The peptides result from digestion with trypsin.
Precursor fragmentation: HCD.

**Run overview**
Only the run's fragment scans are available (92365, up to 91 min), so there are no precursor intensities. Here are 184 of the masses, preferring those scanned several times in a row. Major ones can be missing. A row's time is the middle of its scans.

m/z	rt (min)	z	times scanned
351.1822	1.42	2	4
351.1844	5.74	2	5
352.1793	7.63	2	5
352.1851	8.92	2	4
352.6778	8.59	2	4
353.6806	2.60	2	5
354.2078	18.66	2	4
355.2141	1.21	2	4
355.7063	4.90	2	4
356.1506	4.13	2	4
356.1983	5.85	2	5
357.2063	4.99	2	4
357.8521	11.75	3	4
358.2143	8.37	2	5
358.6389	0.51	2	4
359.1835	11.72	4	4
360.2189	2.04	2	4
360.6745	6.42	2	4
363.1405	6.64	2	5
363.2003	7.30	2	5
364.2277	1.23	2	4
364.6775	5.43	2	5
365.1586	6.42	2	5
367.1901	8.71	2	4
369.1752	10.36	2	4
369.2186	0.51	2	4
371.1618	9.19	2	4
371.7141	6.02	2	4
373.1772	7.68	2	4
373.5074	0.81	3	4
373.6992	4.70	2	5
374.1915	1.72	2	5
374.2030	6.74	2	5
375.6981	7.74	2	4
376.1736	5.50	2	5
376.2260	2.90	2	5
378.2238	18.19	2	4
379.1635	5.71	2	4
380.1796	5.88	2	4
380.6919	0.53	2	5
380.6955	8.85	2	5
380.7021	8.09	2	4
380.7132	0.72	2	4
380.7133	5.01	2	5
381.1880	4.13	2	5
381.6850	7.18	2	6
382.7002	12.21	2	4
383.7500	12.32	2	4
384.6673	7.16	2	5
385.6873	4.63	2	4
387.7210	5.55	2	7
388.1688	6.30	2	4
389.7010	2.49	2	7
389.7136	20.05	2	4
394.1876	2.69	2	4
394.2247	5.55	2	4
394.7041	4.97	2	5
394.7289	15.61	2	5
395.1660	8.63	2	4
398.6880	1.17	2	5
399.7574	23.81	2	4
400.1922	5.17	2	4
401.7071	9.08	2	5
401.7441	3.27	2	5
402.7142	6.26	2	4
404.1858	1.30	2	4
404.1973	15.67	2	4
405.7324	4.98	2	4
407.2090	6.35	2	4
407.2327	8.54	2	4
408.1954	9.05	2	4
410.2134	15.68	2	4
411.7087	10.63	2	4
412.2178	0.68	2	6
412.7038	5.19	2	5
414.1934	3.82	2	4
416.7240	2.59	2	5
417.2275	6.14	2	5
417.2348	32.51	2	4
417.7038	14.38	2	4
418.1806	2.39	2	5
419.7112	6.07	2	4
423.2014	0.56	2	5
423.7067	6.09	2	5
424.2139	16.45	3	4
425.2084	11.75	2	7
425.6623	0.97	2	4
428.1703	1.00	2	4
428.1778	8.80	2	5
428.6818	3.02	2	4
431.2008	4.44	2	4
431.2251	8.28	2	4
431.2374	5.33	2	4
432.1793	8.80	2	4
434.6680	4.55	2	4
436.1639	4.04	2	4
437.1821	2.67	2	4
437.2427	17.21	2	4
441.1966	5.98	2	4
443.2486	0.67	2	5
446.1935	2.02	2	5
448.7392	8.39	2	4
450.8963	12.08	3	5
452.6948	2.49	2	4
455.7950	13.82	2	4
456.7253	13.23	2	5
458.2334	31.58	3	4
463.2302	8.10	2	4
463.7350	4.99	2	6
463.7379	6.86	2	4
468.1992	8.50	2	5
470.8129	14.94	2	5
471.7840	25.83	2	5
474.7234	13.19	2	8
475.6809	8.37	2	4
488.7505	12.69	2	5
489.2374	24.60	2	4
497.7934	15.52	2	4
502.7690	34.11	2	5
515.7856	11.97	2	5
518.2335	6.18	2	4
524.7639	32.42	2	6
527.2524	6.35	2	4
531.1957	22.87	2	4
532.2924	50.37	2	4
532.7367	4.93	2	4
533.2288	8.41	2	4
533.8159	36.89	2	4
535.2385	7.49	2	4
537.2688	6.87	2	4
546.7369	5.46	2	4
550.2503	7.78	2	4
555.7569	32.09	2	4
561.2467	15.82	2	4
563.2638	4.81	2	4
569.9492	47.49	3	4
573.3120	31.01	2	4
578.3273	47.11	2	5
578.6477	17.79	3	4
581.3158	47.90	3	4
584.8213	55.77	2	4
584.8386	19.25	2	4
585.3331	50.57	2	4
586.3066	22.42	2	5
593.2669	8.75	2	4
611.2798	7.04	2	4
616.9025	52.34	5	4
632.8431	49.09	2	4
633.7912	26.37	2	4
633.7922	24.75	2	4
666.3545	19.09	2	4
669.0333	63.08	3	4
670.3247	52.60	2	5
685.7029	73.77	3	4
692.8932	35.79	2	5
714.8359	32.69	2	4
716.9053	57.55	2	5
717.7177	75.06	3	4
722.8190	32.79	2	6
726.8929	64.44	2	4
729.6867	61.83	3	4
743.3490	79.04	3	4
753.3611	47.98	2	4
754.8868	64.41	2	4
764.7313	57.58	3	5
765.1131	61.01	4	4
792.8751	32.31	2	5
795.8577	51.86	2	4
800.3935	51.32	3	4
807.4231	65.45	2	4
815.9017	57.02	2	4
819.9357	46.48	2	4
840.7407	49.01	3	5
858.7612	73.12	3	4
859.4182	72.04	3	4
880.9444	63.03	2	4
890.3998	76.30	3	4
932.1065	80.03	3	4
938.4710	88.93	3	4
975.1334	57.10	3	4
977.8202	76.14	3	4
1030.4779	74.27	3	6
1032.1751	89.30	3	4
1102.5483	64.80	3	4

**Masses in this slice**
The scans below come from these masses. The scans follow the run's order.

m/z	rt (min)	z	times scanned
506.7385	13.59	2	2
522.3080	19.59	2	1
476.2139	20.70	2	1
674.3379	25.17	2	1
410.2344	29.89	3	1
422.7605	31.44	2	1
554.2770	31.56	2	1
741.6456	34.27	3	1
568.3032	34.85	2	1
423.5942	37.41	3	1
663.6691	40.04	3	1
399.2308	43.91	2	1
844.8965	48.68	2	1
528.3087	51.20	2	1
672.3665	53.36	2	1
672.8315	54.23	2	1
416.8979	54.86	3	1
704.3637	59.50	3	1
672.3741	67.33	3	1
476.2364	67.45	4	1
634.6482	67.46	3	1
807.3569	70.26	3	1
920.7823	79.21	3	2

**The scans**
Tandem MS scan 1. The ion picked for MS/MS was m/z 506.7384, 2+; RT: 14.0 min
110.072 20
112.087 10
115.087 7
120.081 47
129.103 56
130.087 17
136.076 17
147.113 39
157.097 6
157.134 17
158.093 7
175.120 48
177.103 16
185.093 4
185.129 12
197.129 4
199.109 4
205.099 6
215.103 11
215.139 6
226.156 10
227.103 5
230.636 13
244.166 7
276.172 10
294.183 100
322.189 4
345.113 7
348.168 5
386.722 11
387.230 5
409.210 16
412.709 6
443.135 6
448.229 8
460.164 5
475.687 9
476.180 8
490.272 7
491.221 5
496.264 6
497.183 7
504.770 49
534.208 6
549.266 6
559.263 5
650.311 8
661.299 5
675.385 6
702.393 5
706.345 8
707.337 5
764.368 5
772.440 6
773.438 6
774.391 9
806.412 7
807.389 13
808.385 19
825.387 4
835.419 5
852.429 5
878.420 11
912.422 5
What each peak is:
175.12 y1
276.17 y2
549.27 y5
650.31 y6
808.39 y8
205.10 b2
158.09 y1-NH3
177.10 a2
112.09 immonium R-NH3
120.08 immonium F
Proposed sequence: GFGTTGDTTR (70%)

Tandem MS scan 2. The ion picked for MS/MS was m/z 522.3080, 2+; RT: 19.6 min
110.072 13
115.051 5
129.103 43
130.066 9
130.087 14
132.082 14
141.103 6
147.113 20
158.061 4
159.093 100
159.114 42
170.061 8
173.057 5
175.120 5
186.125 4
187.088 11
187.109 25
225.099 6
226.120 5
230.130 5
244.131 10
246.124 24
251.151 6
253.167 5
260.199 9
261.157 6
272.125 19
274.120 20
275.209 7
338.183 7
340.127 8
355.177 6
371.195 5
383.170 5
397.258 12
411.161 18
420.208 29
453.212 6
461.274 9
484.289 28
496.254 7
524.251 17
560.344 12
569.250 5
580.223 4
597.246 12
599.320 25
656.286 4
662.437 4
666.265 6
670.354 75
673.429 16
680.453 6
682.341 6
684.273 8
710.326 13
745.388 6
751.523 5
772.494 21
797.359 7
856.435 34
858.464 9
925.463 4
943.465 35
What each peak is:
147.11 y1
275.21 y2
461.27 y4
560.34 y5
673.43 y6
772.49 y7
173.06 b2
272.13 b3
371.20 b4
129.10 y1-H2O
130.09 y1-NH3
244.13 a3
Proposed sequence: DGVVLVGEKK (90%)

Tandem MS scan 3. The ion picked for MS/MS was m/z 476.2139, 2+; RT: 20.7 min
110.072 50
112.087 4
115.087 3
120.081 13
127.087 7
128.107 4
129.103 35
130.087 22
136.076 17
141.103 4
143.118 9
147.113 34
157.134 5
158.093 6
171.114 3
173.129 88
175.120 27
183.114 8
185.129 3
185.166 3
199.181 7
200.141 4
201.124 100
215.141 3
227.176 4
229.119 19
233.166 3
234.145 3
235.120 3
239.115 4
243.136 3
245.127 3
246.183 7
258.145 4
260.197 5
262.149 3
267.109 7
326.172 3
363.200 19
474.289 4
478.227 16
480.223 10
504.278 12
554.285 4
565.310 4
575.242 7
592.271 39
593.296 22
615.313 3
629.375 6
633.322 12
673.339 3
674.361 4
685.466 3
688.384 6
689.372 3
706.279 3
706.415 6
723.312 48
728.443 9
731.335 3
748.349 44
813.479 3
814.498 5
What each peak is:
175.12 y1
262.15 y2
363.20 y3
478.23 y4
592.27 y5
723.31 y6
229.12 b2
158.09 y1-NH3
245.13 y2-NH3
575.24 y5-NH3
706.28 y6-NH3
201.12 a2
112.09 immonium R-NH3
Proposed sequence: DLMNDTSR (99%)

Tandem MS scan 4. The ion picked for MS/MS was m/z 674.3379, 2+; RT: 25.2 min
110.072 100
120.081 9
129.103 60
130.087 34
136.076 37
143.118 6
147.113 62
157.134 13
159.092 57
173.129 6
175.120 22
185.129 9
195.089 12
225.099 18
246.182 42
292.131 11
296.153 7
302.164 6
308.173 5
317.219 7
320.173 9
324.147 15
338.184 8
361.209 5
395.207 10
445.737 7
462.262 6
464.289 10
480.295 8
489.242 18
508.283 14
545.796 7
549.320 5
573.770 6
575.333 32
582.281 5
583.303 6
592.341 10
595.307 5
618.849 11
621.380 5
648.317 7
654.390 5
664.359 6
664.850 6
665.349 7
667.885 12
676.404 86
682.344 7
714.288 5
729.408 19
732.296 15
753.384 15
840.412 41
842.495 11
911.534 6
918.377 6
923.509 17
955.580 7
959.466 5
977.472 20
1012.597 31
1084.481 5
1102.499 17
What each peak is:
147.11 y1
246.18 y2
361.21 y3
682.34 y6
753.38 y7
840.41 y8
977.47 y9
489.24 y9++
582.28 y10++
185.13 b2
595.31 b5
1102.50 b10
129.10 y1-H2O
130.09 y1-NH3
959.47 y9-H2O
573.77 y10-NH3++
1084.48 b10-H2O
157.13 a2
225.10 int(HS)
296.15 int(WH-CO)
324.15 int(WH)
110.07 immonium H
136.08 immonium Y
159.09 immonium W
Proposed sequence: LAWHSAGTYDVK (99%)

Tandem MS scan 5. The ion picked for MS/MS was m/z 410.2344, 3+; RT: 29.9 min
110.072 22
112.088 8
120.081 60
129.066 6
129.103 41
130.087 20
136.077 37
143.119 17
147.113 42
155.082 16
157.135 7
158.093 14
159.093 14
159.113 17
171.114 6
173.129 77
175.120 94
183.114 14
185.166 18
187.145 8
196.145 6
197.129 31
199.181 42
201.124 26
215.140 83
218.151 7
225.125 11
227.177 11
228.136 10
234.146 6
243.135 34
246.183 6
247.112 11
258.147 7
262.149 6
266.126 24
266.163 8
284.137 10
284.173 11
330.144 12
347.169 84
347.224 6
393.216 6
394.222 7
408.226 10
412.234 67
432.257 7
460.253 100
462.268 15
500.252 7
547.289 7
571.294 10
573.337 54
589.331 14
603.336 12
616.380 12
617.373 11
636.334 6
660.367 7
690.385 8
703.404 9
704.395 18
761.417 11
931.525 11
What each peak is:
175.12 y1
432.26 y3
547.29 y4
660.37 y5
761.42 y6
931.53 y8
201.12 b2
158.09 y1-NH3
183.11 b2-H2O
173.13 a2
112.09 immonium R-NH3
Proposed sequence: SLPGLTIDEKR (50%); or SLPGITIDEKR (50%)

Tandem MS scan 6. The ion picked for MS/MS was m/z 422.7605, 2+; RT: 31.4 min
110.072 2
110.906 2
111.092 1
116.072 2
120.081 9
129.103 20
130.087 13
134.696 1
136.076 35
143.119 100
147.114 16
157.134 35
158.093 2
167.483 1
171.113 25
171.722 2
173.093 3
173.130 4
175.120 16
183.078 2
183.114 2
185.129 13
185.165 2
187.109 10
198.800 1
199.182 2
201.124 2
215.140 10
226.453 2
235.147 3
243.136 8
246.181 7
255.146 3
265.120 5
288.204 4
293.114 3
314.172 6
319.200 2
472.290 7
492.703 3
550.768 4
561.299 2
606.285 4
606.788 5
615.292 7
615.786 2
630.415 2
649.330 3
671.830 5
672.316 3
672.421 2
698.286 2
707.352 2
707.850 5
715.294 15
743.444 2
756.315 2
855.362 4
What each peak is: nothing assigned
Proposed sequence: no confident match

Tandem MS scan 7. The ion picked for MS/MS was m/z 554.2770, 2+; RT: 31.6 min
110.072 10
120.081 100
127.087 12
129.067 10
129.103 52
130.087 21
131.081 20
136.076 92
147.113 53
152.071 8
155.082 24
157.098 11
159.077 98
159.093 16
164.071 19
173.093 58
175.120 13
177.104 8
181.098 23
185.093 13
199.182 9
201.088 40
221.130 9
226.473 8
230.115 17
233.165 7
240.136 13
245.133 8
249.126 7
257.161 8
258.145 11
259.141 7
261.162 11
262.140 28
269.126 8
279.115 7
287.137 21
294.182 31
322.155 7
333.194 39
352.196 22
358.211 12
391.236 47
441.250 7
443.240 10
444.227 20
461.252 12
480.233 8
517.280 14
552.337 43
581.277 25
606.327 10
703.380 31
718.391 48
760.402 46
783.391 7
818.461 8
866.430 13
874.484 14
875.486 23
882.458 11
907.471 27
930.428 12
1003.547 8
What each peak is:
147.11 y1
294.18 y2
391.24 y3
606.33 y5
703.38 y6
352.20 y6++
760.40 y7
907.47 y8
201.09 b2
129.10 y1-H2O
130.09 y1-NH3
173.09 a2
120.08 immonium F
Proposed sequence: AEFGPSQPFK (99%)

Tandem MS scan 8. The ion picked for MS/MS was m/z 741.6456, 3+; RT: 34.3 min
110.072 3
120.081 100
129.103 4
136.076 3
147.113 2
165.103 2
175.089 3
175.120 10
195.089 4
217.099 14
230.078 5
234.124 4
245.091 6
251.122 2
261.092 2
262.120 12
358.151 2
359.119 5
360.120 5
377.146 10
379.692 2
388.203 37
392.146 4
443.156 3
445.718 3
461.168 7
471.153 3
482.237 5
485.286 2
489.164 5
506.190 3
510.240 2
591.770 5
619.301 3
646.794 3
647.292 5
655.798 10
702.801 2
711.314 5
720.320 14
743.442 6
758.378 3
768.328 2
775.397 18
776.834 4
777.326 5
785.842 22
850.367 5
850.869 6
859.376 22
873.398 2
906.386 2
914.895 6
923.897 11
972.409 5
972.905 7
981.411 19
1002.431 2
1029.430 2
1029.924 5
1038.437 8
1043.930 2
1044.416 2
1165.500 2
What each peak is:
175.12 y1
482.24 y4
775.40 y6
388.20 y6++
445.72 y7++
510.24 y8++
591.77 y9++
655.80 y10++
720.32 y11++
785.84 y12++
859.38 y13++
923.90 y14++
1038.44 y16++
262.12 b2
377.15 b3
506.19 b4
758.38 y6-NH3
379.69 y6-NH3++
873.40 y7-NH3
1165.50 y9-NH3
646.79 y10-H2O++
647.29 y10-NH3++
711.31 y11-H2O++
776.83 y12-H2O++
777.33 y12-NH3++
850.37 y13-H2O++
850.87 y13-NH3++
914.90 y14-H2O++
972.41 y15-H2O++
972.91 y15-NH3++
1029.43 y16-H2O++
1029.92 y16-NH3++
245.09 b2-NH3
360.12 b3-NH3
489.16 b4-NH3
234.12 a2
230.08 int(ND)
261.09 int(ME)
359.12 int(NDE)
392.15 int(DEF)
110.07 immonium H
120.08 immonium F
136.08 immonium Y
Proposed sequence: FNDEFMEQYEDHRGYSR (99%)

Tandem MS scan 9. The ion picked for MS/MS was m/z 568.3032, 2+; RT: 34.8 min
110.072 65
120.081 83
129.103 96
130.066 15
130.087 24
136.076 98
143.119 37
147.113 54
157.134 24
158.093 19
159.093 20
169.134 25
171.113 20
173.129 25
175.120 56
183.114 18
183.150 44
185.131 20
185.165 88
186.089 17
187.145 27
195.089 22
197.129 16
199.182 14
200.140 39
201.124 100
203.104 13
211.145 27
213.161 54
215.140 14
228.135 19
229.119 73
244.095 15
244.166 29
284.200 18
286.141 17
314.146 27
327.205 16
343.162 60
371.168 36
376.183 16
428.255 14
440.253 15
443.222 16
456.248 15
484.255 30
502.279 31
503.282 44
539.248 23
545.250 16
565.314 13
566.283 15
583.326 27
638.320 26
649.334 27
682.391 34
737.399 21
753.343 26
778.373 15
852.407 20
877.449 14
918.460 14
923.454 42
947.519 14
What each peak is:
147.11 y1
376.18 y3
539.25 y4
638.32 y5
753.34 y6
852.41 y7
923.45 y8
213.16 b2
284.20 b3
129.10 y1-H2O
130.09 y1-NH3
185.17 a2
286.14 int(AVD)
136.08 immonium Y
Proposed sequence: VLAVDVYNDK (99%)

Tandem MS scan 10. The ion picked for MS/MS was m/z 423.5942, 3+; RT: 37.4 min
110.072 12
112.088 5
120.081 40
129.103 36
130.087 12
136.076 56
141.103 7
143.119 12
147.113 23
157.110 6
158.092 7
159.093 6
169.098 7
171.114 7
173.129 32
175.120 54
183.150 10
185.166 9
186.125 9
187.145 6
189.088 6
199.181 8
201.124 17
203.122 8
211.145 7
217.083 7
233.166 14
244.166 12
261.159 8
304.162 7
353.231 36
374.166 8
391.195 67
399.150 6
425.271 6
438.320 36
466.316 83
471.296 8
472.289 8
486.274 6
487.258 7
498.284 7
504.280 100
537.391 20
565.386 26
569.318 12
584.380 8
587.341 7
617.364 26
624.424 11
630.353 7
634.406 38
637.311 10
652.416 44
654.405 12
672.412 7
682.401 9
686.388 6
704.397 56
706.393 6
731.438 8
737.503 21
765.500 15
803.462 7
What each peak is:
175.12 y1
304.16 y2
391.20 y3
504.28 y4
617.36 y5
704.40 y6
803.46 y7
353.23 b3
466.32 b4
565.39 b5
652.42 b6
765.50 b7
157.11 y1-H2O
158.09 y1-NH3
374.17 y3-NH3
486.27 y4-H2O
686.39 y6-H2O
634.41 b6-H2O
438.32 a4
537.39 a5
624.42 a6
737.50 a7
173.13 int(SI-CO)
189.09 int(SE-CO)
201.12 int(SI)
217.08 int(SE)
112.09 immonium R-NH3
Proposed sequence: RPVIVSILSER (99%)

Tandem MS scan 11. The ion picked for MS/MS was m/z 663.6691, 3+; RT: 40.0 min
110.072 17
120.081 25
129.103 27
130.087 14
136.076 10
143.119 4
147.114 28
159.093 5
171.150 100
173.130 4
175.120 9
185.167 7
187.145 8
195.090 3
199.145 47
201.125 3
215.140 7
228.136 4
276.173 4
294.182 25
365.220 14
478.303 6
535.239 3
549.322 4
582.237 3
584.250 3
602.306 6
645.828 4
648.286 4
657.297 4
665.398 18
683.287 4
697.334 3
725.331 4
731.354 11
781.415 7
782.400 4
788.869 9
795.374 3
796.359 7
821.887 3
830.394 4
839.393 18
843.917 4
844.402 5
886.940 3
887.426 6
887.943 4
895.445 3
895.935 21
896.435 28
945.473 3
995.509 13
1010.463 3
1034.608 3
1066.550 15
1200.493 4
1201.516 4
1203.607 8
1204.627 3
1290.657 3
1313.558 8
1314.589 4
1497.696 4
What each peak is:
147.11 y1
294.18 y2
365.22 y3
478.30 y4
781.42 y7
896.44 y8
995.51 y9
1066.55 y10
1203.61 y11
602.31 y11++
645.83 y12++
731.35 y14++
788.87 y15++
839.39 y16++
895.94 y17++
945.47 y18++
199.15 b2
129.10 y1-H2O
130.09 y1-NH3
276.17 y2-H2O
830.39 y16-H2O++
887.43 y17-NH3++
171.15 a2
187.15 int(LT-CO)
215.14 int(LT)
110.07 immonium H
120.08 immonium F
Proposed sequence: VVLTDGNSHAVDSSELAFK (99%)

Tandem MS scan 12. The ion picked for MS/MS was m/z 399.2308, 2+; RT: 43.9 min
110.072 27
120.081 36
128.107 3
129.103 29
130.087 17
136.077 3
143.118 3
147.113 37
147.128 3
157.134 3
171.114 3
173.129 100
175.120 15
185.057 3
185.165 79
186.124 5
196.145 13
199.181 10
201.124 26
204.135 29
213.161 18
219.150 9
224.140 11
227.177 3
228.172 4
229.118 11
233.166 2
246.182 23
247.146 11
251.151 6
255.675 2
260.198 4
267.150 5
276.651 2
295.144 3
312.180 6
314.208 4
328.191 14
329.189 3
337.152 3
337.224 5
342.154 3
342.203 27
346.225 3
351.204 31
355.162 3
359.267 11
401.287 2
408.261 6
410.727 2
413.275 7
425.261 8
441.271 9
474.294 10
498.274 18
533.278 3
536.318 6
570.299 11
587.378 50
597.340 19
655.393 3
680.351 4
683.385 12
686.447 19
What each peak is:
147.11 y1
204.14 y2
351.20 y3
498.27 y4
597.34 y5
201.12 b2
129.10 y1-H2O
130.09 y1-NH3
186.12 y2-H2O
173.13 a2
120.08 immonium F
Proposed sequence: SLVFFGK (98%)

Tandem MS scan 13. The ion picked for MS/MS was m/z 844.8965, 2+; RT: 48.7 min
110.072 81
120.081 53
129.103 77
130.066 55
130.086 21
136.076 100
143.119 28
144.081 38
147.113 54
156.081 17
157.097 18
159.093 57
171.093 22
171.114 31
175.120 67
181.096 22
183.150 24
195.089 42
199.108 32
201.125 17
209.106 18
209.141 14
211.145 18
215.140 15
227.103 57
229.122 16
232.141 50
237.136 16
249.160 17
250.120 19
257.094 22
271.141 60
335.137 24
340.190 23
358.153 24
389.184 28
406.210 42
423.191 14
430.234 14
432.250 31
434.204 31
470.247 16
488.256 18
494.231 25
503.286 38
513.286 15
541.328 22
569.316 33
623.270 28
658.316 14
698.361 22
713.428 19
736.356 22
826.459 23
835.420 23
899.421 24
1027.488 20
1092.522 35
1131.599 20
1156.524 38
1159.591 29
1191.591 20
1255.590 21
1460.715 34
What each peak is:
147.11 y1
423.19 y3
494.23 y4
623.27 y5
736.36 y6
899.42 y7
1027.49 y8
1156.52 y9
1255.59 y10
157.10 b2
271.14 b3
434.20 b4
130.09 y1-NH3
430.23 y4-CH4SO
835.42 y7-CH4SO
1092.52 y9-CH4SO
1191.59 y10-CH4SO
129.10 a2
406.21 a4
335.14 int(GNY)
136.08 immonium Y
Proposed sequence: VGNYVEQYIEAM[+15.9949]EK (99%)

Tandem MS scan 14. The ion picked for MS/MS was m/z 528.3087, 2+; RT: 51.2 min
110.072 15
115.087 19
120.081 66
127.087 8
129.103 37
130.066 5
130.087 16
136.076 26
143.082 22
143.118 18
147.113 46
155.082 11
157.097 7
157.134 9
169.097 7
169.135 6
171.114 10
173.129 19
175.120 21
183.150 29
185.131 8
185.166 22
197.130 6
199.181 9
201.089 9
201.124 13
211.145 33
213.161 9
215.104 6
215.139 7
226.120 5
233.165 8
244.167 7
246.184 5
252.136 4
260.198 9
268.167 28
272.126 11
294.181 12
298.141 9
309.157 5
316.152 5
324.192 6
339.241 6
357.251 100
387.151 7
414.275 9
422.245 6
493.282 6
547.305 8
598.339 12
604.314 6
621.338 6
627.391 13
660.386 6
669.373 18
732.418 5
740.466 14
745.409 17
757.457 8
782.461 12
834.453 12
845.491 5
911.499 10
What each peak is:
147.11 y1
260.20 y2
357.25 y3
414.28 y4
627.39 y6
740.47 y7
316.15 b3
129.10 y1-H2O
130.09 y1-NH3
339.24 y3-H2O
298.14 b3-H2O
268.17 int(GPL)
Proposed sequence: DSLINVGPLK (99%)
Further peaks fit a co-eluting peptide: AAELAYFLR (2+), giving b2 143.08, y1 175.12, b3 272.13, y4 598.34, y5 669.37, y6 782.46, y7 911.50

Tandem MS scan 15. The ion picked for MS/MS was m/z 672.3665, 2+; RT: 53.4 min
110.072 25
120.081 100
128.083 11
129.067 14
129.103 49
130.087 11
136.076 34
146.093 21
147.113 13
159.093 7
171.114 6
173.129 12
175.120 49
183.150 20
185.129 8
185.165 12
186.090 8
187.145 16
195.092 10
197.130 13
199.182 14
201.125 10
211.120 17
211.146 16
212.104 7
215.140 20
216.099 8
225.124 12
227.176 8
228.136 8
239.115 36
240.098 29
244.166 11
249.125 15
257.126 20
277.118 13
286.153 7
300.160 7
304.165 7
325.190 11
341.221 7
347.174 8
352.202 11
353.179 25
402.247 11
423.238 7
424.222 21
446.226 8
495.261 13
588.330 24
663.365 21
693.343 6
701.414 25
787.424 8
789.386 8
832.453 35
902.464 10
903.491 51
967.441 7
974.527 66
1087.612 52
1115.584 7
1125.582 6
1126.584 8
What each peak is:
175.12 y1
402.25 y3
588.33 y4
701.41 y5
832.45 y6
903.49 y7
974.53 y8
1087.61 y9
257.13 b2
286.15 y2-NH3
239.12 b2-H2O
240.10 b2-NH3
352.20 b3-H2O
423.24 b4-H2O
424.22 b4-NH3
495.26 b5-NH3
663.37 p-H2O++
185.13 int(IA)
228.14 int(VQ)
159.09 immonium W
Proposed sequence: QQIAAMLWVQR (99%)

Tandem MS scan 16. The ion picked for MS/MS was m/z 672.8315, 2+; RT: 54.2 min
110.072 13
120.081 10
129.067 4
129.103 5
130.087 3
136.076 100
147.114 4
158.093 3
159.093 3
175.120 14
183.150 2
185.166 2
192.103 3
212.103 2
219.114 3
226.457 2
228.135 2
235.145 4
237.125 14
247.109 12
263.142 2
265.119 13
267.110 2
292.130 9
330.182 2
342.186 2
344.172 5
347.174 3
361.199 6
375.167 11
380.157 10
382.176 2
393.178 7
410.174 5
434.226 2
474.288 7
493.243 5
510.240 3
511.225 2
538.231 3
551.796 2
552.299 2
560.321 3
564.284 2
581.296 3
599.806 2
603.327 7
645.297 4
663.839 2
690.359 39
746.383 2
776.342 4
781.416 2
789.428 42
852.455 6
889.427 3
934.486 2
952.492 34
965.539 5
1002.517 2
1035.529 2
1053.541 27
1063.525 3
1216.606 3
What each peak is:
175.12 y1
361.20 y2
474.29 y3
603.33 y4
690.36 y5
789.43 y6
952.49 y7
1053.54 y8
1216.61 y9
129.07 b2
292.13 b3
393.18 b4
158.09 y1-NH3
344.17 y2-NH3
934.49 y7-H2O
1035.53 y8-H2O
599.81 y9-H2O++
375.17 b4-H2O
538.23 b5-H2O
235.15 int(YV-CO)
237.13 int(YT-CO)
247.11 int(YT-H2O)
263.14 int(YV)
265.12 int(YT)
136.08 immonium Y
159.09 immonium W
Proposed sequence: GAYTYVSELWR (99%)

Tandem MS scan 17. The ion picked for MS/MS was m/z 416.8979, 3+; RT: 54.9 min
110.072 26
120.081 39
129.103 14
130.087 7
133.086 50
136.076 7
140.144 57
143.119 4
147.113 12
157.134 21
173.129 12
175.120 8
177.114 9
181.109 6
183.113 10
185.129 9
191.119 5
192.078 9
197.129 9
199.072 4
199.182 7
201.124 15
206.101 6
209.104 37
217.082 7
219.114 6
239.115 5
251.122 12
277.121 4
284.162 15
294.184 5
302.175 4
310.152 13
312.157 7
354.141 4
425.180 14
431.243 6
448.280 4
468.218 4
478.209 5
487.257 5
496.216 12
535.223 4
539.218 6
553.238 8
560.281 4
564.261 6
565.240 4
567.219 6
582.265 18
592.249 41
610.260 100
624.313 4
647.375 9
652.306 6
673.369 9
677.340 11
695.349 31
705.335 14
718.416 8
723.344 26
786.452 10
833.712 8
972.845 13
What each peak is:
147.11 y1
294.18 y2
431.24 y3
560.28 y4
673.37 y5
786.45 y6
129.10 y1-H2O
130.09 y1-NH3
251.12 a2
110.07 immonium H
120.08 immonium F
Proposed sequence: MFAILLEHFK (99%)

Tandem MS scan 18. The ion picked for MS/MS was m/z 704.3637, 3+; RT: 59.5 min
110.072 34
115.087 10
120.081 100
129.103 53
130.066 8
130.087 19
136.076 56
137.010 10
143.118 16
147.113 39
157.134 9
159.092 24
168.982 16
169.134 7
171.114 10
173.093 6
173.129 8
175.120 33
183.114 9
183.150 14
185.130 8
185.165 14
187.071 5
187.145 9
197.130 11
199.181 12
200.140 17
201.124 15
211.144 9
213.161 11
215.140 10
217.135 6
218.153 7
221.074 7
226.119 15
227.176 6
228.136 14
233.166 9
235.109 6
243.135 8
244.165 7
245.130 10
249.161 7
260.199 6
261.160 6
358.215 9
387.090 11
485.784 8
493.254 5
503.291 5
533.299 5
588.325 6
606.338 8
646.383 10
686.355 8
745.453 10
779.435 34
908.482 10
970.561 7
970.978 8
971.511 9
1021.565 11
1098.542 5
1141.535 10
What each peak is:
147.11 y1
260.20 y2
533.30 y5
646.38 y6
745.45 y7
970.56 y9
485.78 y9++
228.14 b2
493.25 b4
606.34 b5
1141.54 b10
129.10 y1-H2O
130.09 y1-NH3
588.33 b5-H2O
200.14 a2
110.07 immonium H
120.08 immonium F
Proposed sequence: NIQHLFSDADPQVLSDALK (99%)

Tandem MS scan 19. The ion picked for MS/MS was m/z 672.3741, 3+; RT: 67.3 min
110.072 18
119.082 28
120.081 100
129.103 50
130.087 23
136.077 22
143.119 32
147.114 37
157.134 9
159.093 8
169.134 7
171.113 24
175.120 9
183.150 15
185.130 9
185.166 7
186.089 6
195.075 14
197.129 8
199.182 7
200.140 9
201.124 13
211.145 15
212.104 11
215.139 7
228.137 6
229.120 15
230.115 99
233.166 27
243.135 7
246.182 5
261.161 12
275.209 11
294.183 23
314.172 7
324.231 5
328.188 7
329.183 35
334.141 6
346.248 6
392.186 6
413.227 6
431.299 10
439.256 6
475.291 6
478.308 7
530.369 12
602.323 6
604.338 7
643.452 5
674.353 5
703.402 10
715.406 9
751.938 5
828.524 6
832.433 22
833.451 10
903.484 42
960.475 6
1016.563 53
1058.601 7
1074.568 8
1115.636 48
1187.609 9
What each peak is:
147.11 y1
275.21 y2
431.30 y4
530.37 y5
643.45 y6
211.15 b2
324.23 b3
715.41 b6
129.10 y1-H2O
130.09 y1-NH3
183.15 a2
136.08 immonium Y
Proposed sequence: IPLIDYLEDDANIVGVKK (99%)

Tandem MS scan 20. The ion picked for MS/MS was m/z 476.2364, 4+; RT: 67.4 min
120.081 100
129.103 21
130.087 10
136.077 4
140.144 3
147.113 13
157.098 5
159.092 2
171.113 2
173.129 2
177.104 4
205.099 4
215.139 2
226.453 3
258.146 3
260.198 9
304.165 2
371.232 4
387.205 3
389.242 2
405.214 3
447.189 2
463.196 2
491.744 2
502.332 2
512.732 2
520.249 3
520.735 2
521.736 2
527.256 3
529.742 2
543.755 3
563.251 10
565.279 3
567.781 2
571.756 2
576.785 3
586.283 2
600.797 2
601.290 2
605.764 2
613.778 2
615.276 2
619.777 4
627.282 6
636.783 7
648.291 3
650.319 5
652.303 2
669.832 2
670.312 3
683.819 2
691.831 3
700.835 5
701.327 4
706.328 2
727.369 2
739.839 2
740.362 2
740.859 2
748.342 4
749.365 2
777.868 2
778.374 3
What each peak is:
147.11 y1
260.20 y2
389.24 y3
502.33 y4
520.25 y9++
576.79 y10++
650.32 y11++
700.84 y12++
749.37 y13++
205.10 b2
304.17 b3
405.21 b4
129.10 y1-H2O
130.09 y1-NH3
371.23 y3-H2O
567.78 y10-H2O++
691.83 y12-H2O++
740.36 y13-H2O++
740.86 y13-NH3++
387.21 b4-H2O
177.10 a2
157.10 int(GV)
258.15 int(GVT)
120.08 immonium F
Proposed sequence: FGVTPTFLANADQLEIK with a calcium ion in place of two protons (+37.947 Da); the site is not settled (90%)

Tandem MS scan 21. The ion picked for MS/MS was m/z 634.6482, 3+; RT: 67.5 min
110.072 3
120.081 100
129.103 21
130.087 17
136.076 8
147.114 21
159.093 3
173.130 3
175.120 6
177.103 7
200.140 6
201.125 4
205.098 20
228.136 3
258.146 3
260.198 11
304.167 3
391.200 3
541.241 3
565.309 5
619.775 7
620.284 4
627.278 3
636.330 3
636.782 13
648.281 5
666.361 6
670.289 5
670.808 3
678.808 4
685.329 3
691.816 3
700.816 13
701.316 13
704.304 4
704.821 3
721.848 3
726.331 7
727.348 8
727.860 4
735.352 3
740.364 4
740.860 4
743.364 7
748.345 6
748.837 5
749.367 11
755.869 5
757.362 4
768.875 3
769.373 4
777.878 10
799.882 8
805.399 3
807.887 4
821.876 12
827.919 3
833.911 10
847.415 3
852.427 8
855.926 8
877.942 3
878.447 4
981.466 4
What each peak is:
147.11 y1
260.20 y2
749.37 y13++
877.94 y16++
205.10 b2
304.17 b3
129.10 y1-H2O
130.09 y1-NH3
740.36 y13-H2O++
740.86 y13-NH3++
177.10 a2
173.13 int(VT-CO)
201.13 int(VT)
258.15 int(GVT)
120.08 immonium F
878.45 y16++ 13C
Proposed sequence: FGVTPTFLANADQLEIK, carrying a calcium ion in place of two protons (+37.947 Da) at an undetermined site (40%)

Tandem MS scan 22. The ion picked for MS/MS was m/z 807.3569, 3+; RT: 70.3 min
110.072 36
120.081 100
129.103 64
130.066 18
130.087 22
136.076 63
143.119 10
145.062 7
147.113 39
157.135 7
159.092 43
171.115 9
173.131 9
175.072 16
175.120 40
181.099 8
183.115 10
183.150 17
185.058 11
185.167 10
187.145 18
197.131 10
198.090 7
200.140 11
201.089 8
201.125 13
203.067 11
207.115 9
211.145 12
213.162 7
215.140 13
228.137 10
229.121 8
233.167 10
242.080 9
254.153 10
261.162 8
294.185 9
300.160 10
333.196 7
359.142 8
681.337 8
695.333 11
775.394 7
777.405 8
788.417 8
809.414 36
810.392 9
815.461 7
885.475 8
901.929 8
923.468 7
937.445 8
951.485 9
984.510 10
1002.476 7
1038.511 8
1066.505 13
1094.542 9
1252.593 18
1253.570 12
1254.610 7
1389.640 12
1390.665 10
What each peak is:
175.12 y1
951.49 y7
1066.51 y8
1252.59 y9
1389.64 y10
695.33 y10++
901.93 y14++
937.45 y15++
203.07 b2
185.06 b2-H2O
242.08 b3-H2O
175.07 a2
300.16 int(DLA)
110.07 immonium H
120.08 immonium F
159.09 immonium W
Proposed sequence: DSGSAEANDLAHWDLNFWSER (90%)

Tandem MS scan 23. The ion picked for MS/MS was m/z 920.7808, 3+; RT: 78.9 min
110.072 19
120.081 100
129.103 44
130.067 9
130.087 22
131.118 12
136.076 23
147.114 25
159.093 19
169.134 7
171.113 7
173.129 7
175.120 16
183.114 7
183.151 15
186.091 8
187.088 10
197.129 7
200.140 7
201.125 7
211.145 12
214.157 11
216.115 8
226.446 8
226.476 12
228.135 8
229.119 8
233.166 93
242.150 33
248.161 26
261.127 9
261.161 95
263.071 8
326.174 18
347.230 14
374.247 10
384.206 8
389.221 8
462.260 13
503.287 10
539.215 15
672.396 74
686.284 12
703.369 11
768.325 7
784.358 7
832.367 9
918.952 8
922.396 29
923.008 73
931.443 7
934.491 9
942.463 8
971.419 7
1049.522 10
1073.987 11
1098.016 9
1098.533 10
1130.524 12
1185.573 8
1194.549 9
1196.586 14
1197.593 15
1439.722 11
What each peak is:
147.11 y1
248.16 y2
347.23 y3
462.26 y4
672.40 y6
934.49 y8
1049.52 y9
1196.59 y10
1439.72 y12
942.46 y16++
261.16 b2
374.25 b3
129.10 y1-H2O
130.09 y1-NH3
233.17 a2
173.13 int(VT-CO)
183.11 int(VT-H2O)
183.15 int(PL-CO)
201.13 int(VT)
211.15 int(PL)
214.16 int(IQ-CO)
229.12 int(LD)
242.15 int(IQ)
261.13 int(IM[+15.9949])
263.07 int(M[+15.9949]D)
326.17 int(DPL)
389.22 int(FIQ)
120.08 immonium F
1197.59 y10 13C
Proposed sequence: LFIQIM[+15.9949]DTEDVDKFDFDPLDVTK (99%)

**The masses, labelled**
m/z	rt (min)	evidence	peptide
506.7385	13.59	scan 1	GFGTTGDTTR (uncertain)
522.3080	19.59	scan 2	DGVVLVGEKK
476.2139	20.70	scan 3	DLMNDTSR
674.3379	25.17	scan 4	LAWHSAGTYDVK
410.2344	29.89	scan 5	SLPGLTIDEKR (I or L uncertain)
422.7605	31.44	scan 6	not assigned
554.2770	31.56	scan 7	AEFGPSQPFK
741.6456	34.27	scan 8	FNDEFMEQYEDHRGYSR
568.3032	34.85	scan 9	VLAVDVYNDK
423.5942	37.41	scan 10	RPVIVSILSER
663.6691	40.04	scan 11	VVLTDGNSHAVDSSELAFK
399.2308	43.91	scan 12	SLVFFGK
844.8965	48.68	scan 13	VGNYVEQYIEAM[+15.9949]EK
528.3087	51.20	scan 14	DSLINVGPLK
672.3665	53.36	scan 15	QQIAAMLWVQR
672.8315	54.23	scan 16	GAYTYVSELWR
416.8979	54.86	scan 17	MFAILLEHFK
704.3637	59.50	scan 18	NIQHLFSDADPQVLSDALK
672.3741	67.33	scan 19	IPLIDYLEDDANIVGVKK
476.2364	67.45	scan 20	FGVTPTFLANADQLEIK with a calcium ion in place of two protons (+37.947 Da); the site is not settled
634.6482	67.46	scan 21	FGVTPTFLANADQLEIK and a calcium ion in place of two protons (+37.947 Da), position not fixed by the fragments (only a guess)
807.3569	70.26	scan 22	DSGSAEANDLAHWDLNFWSER
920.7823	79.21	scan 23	LFIQIM[+15.9949]DTEDVDKFDFDPLDVTK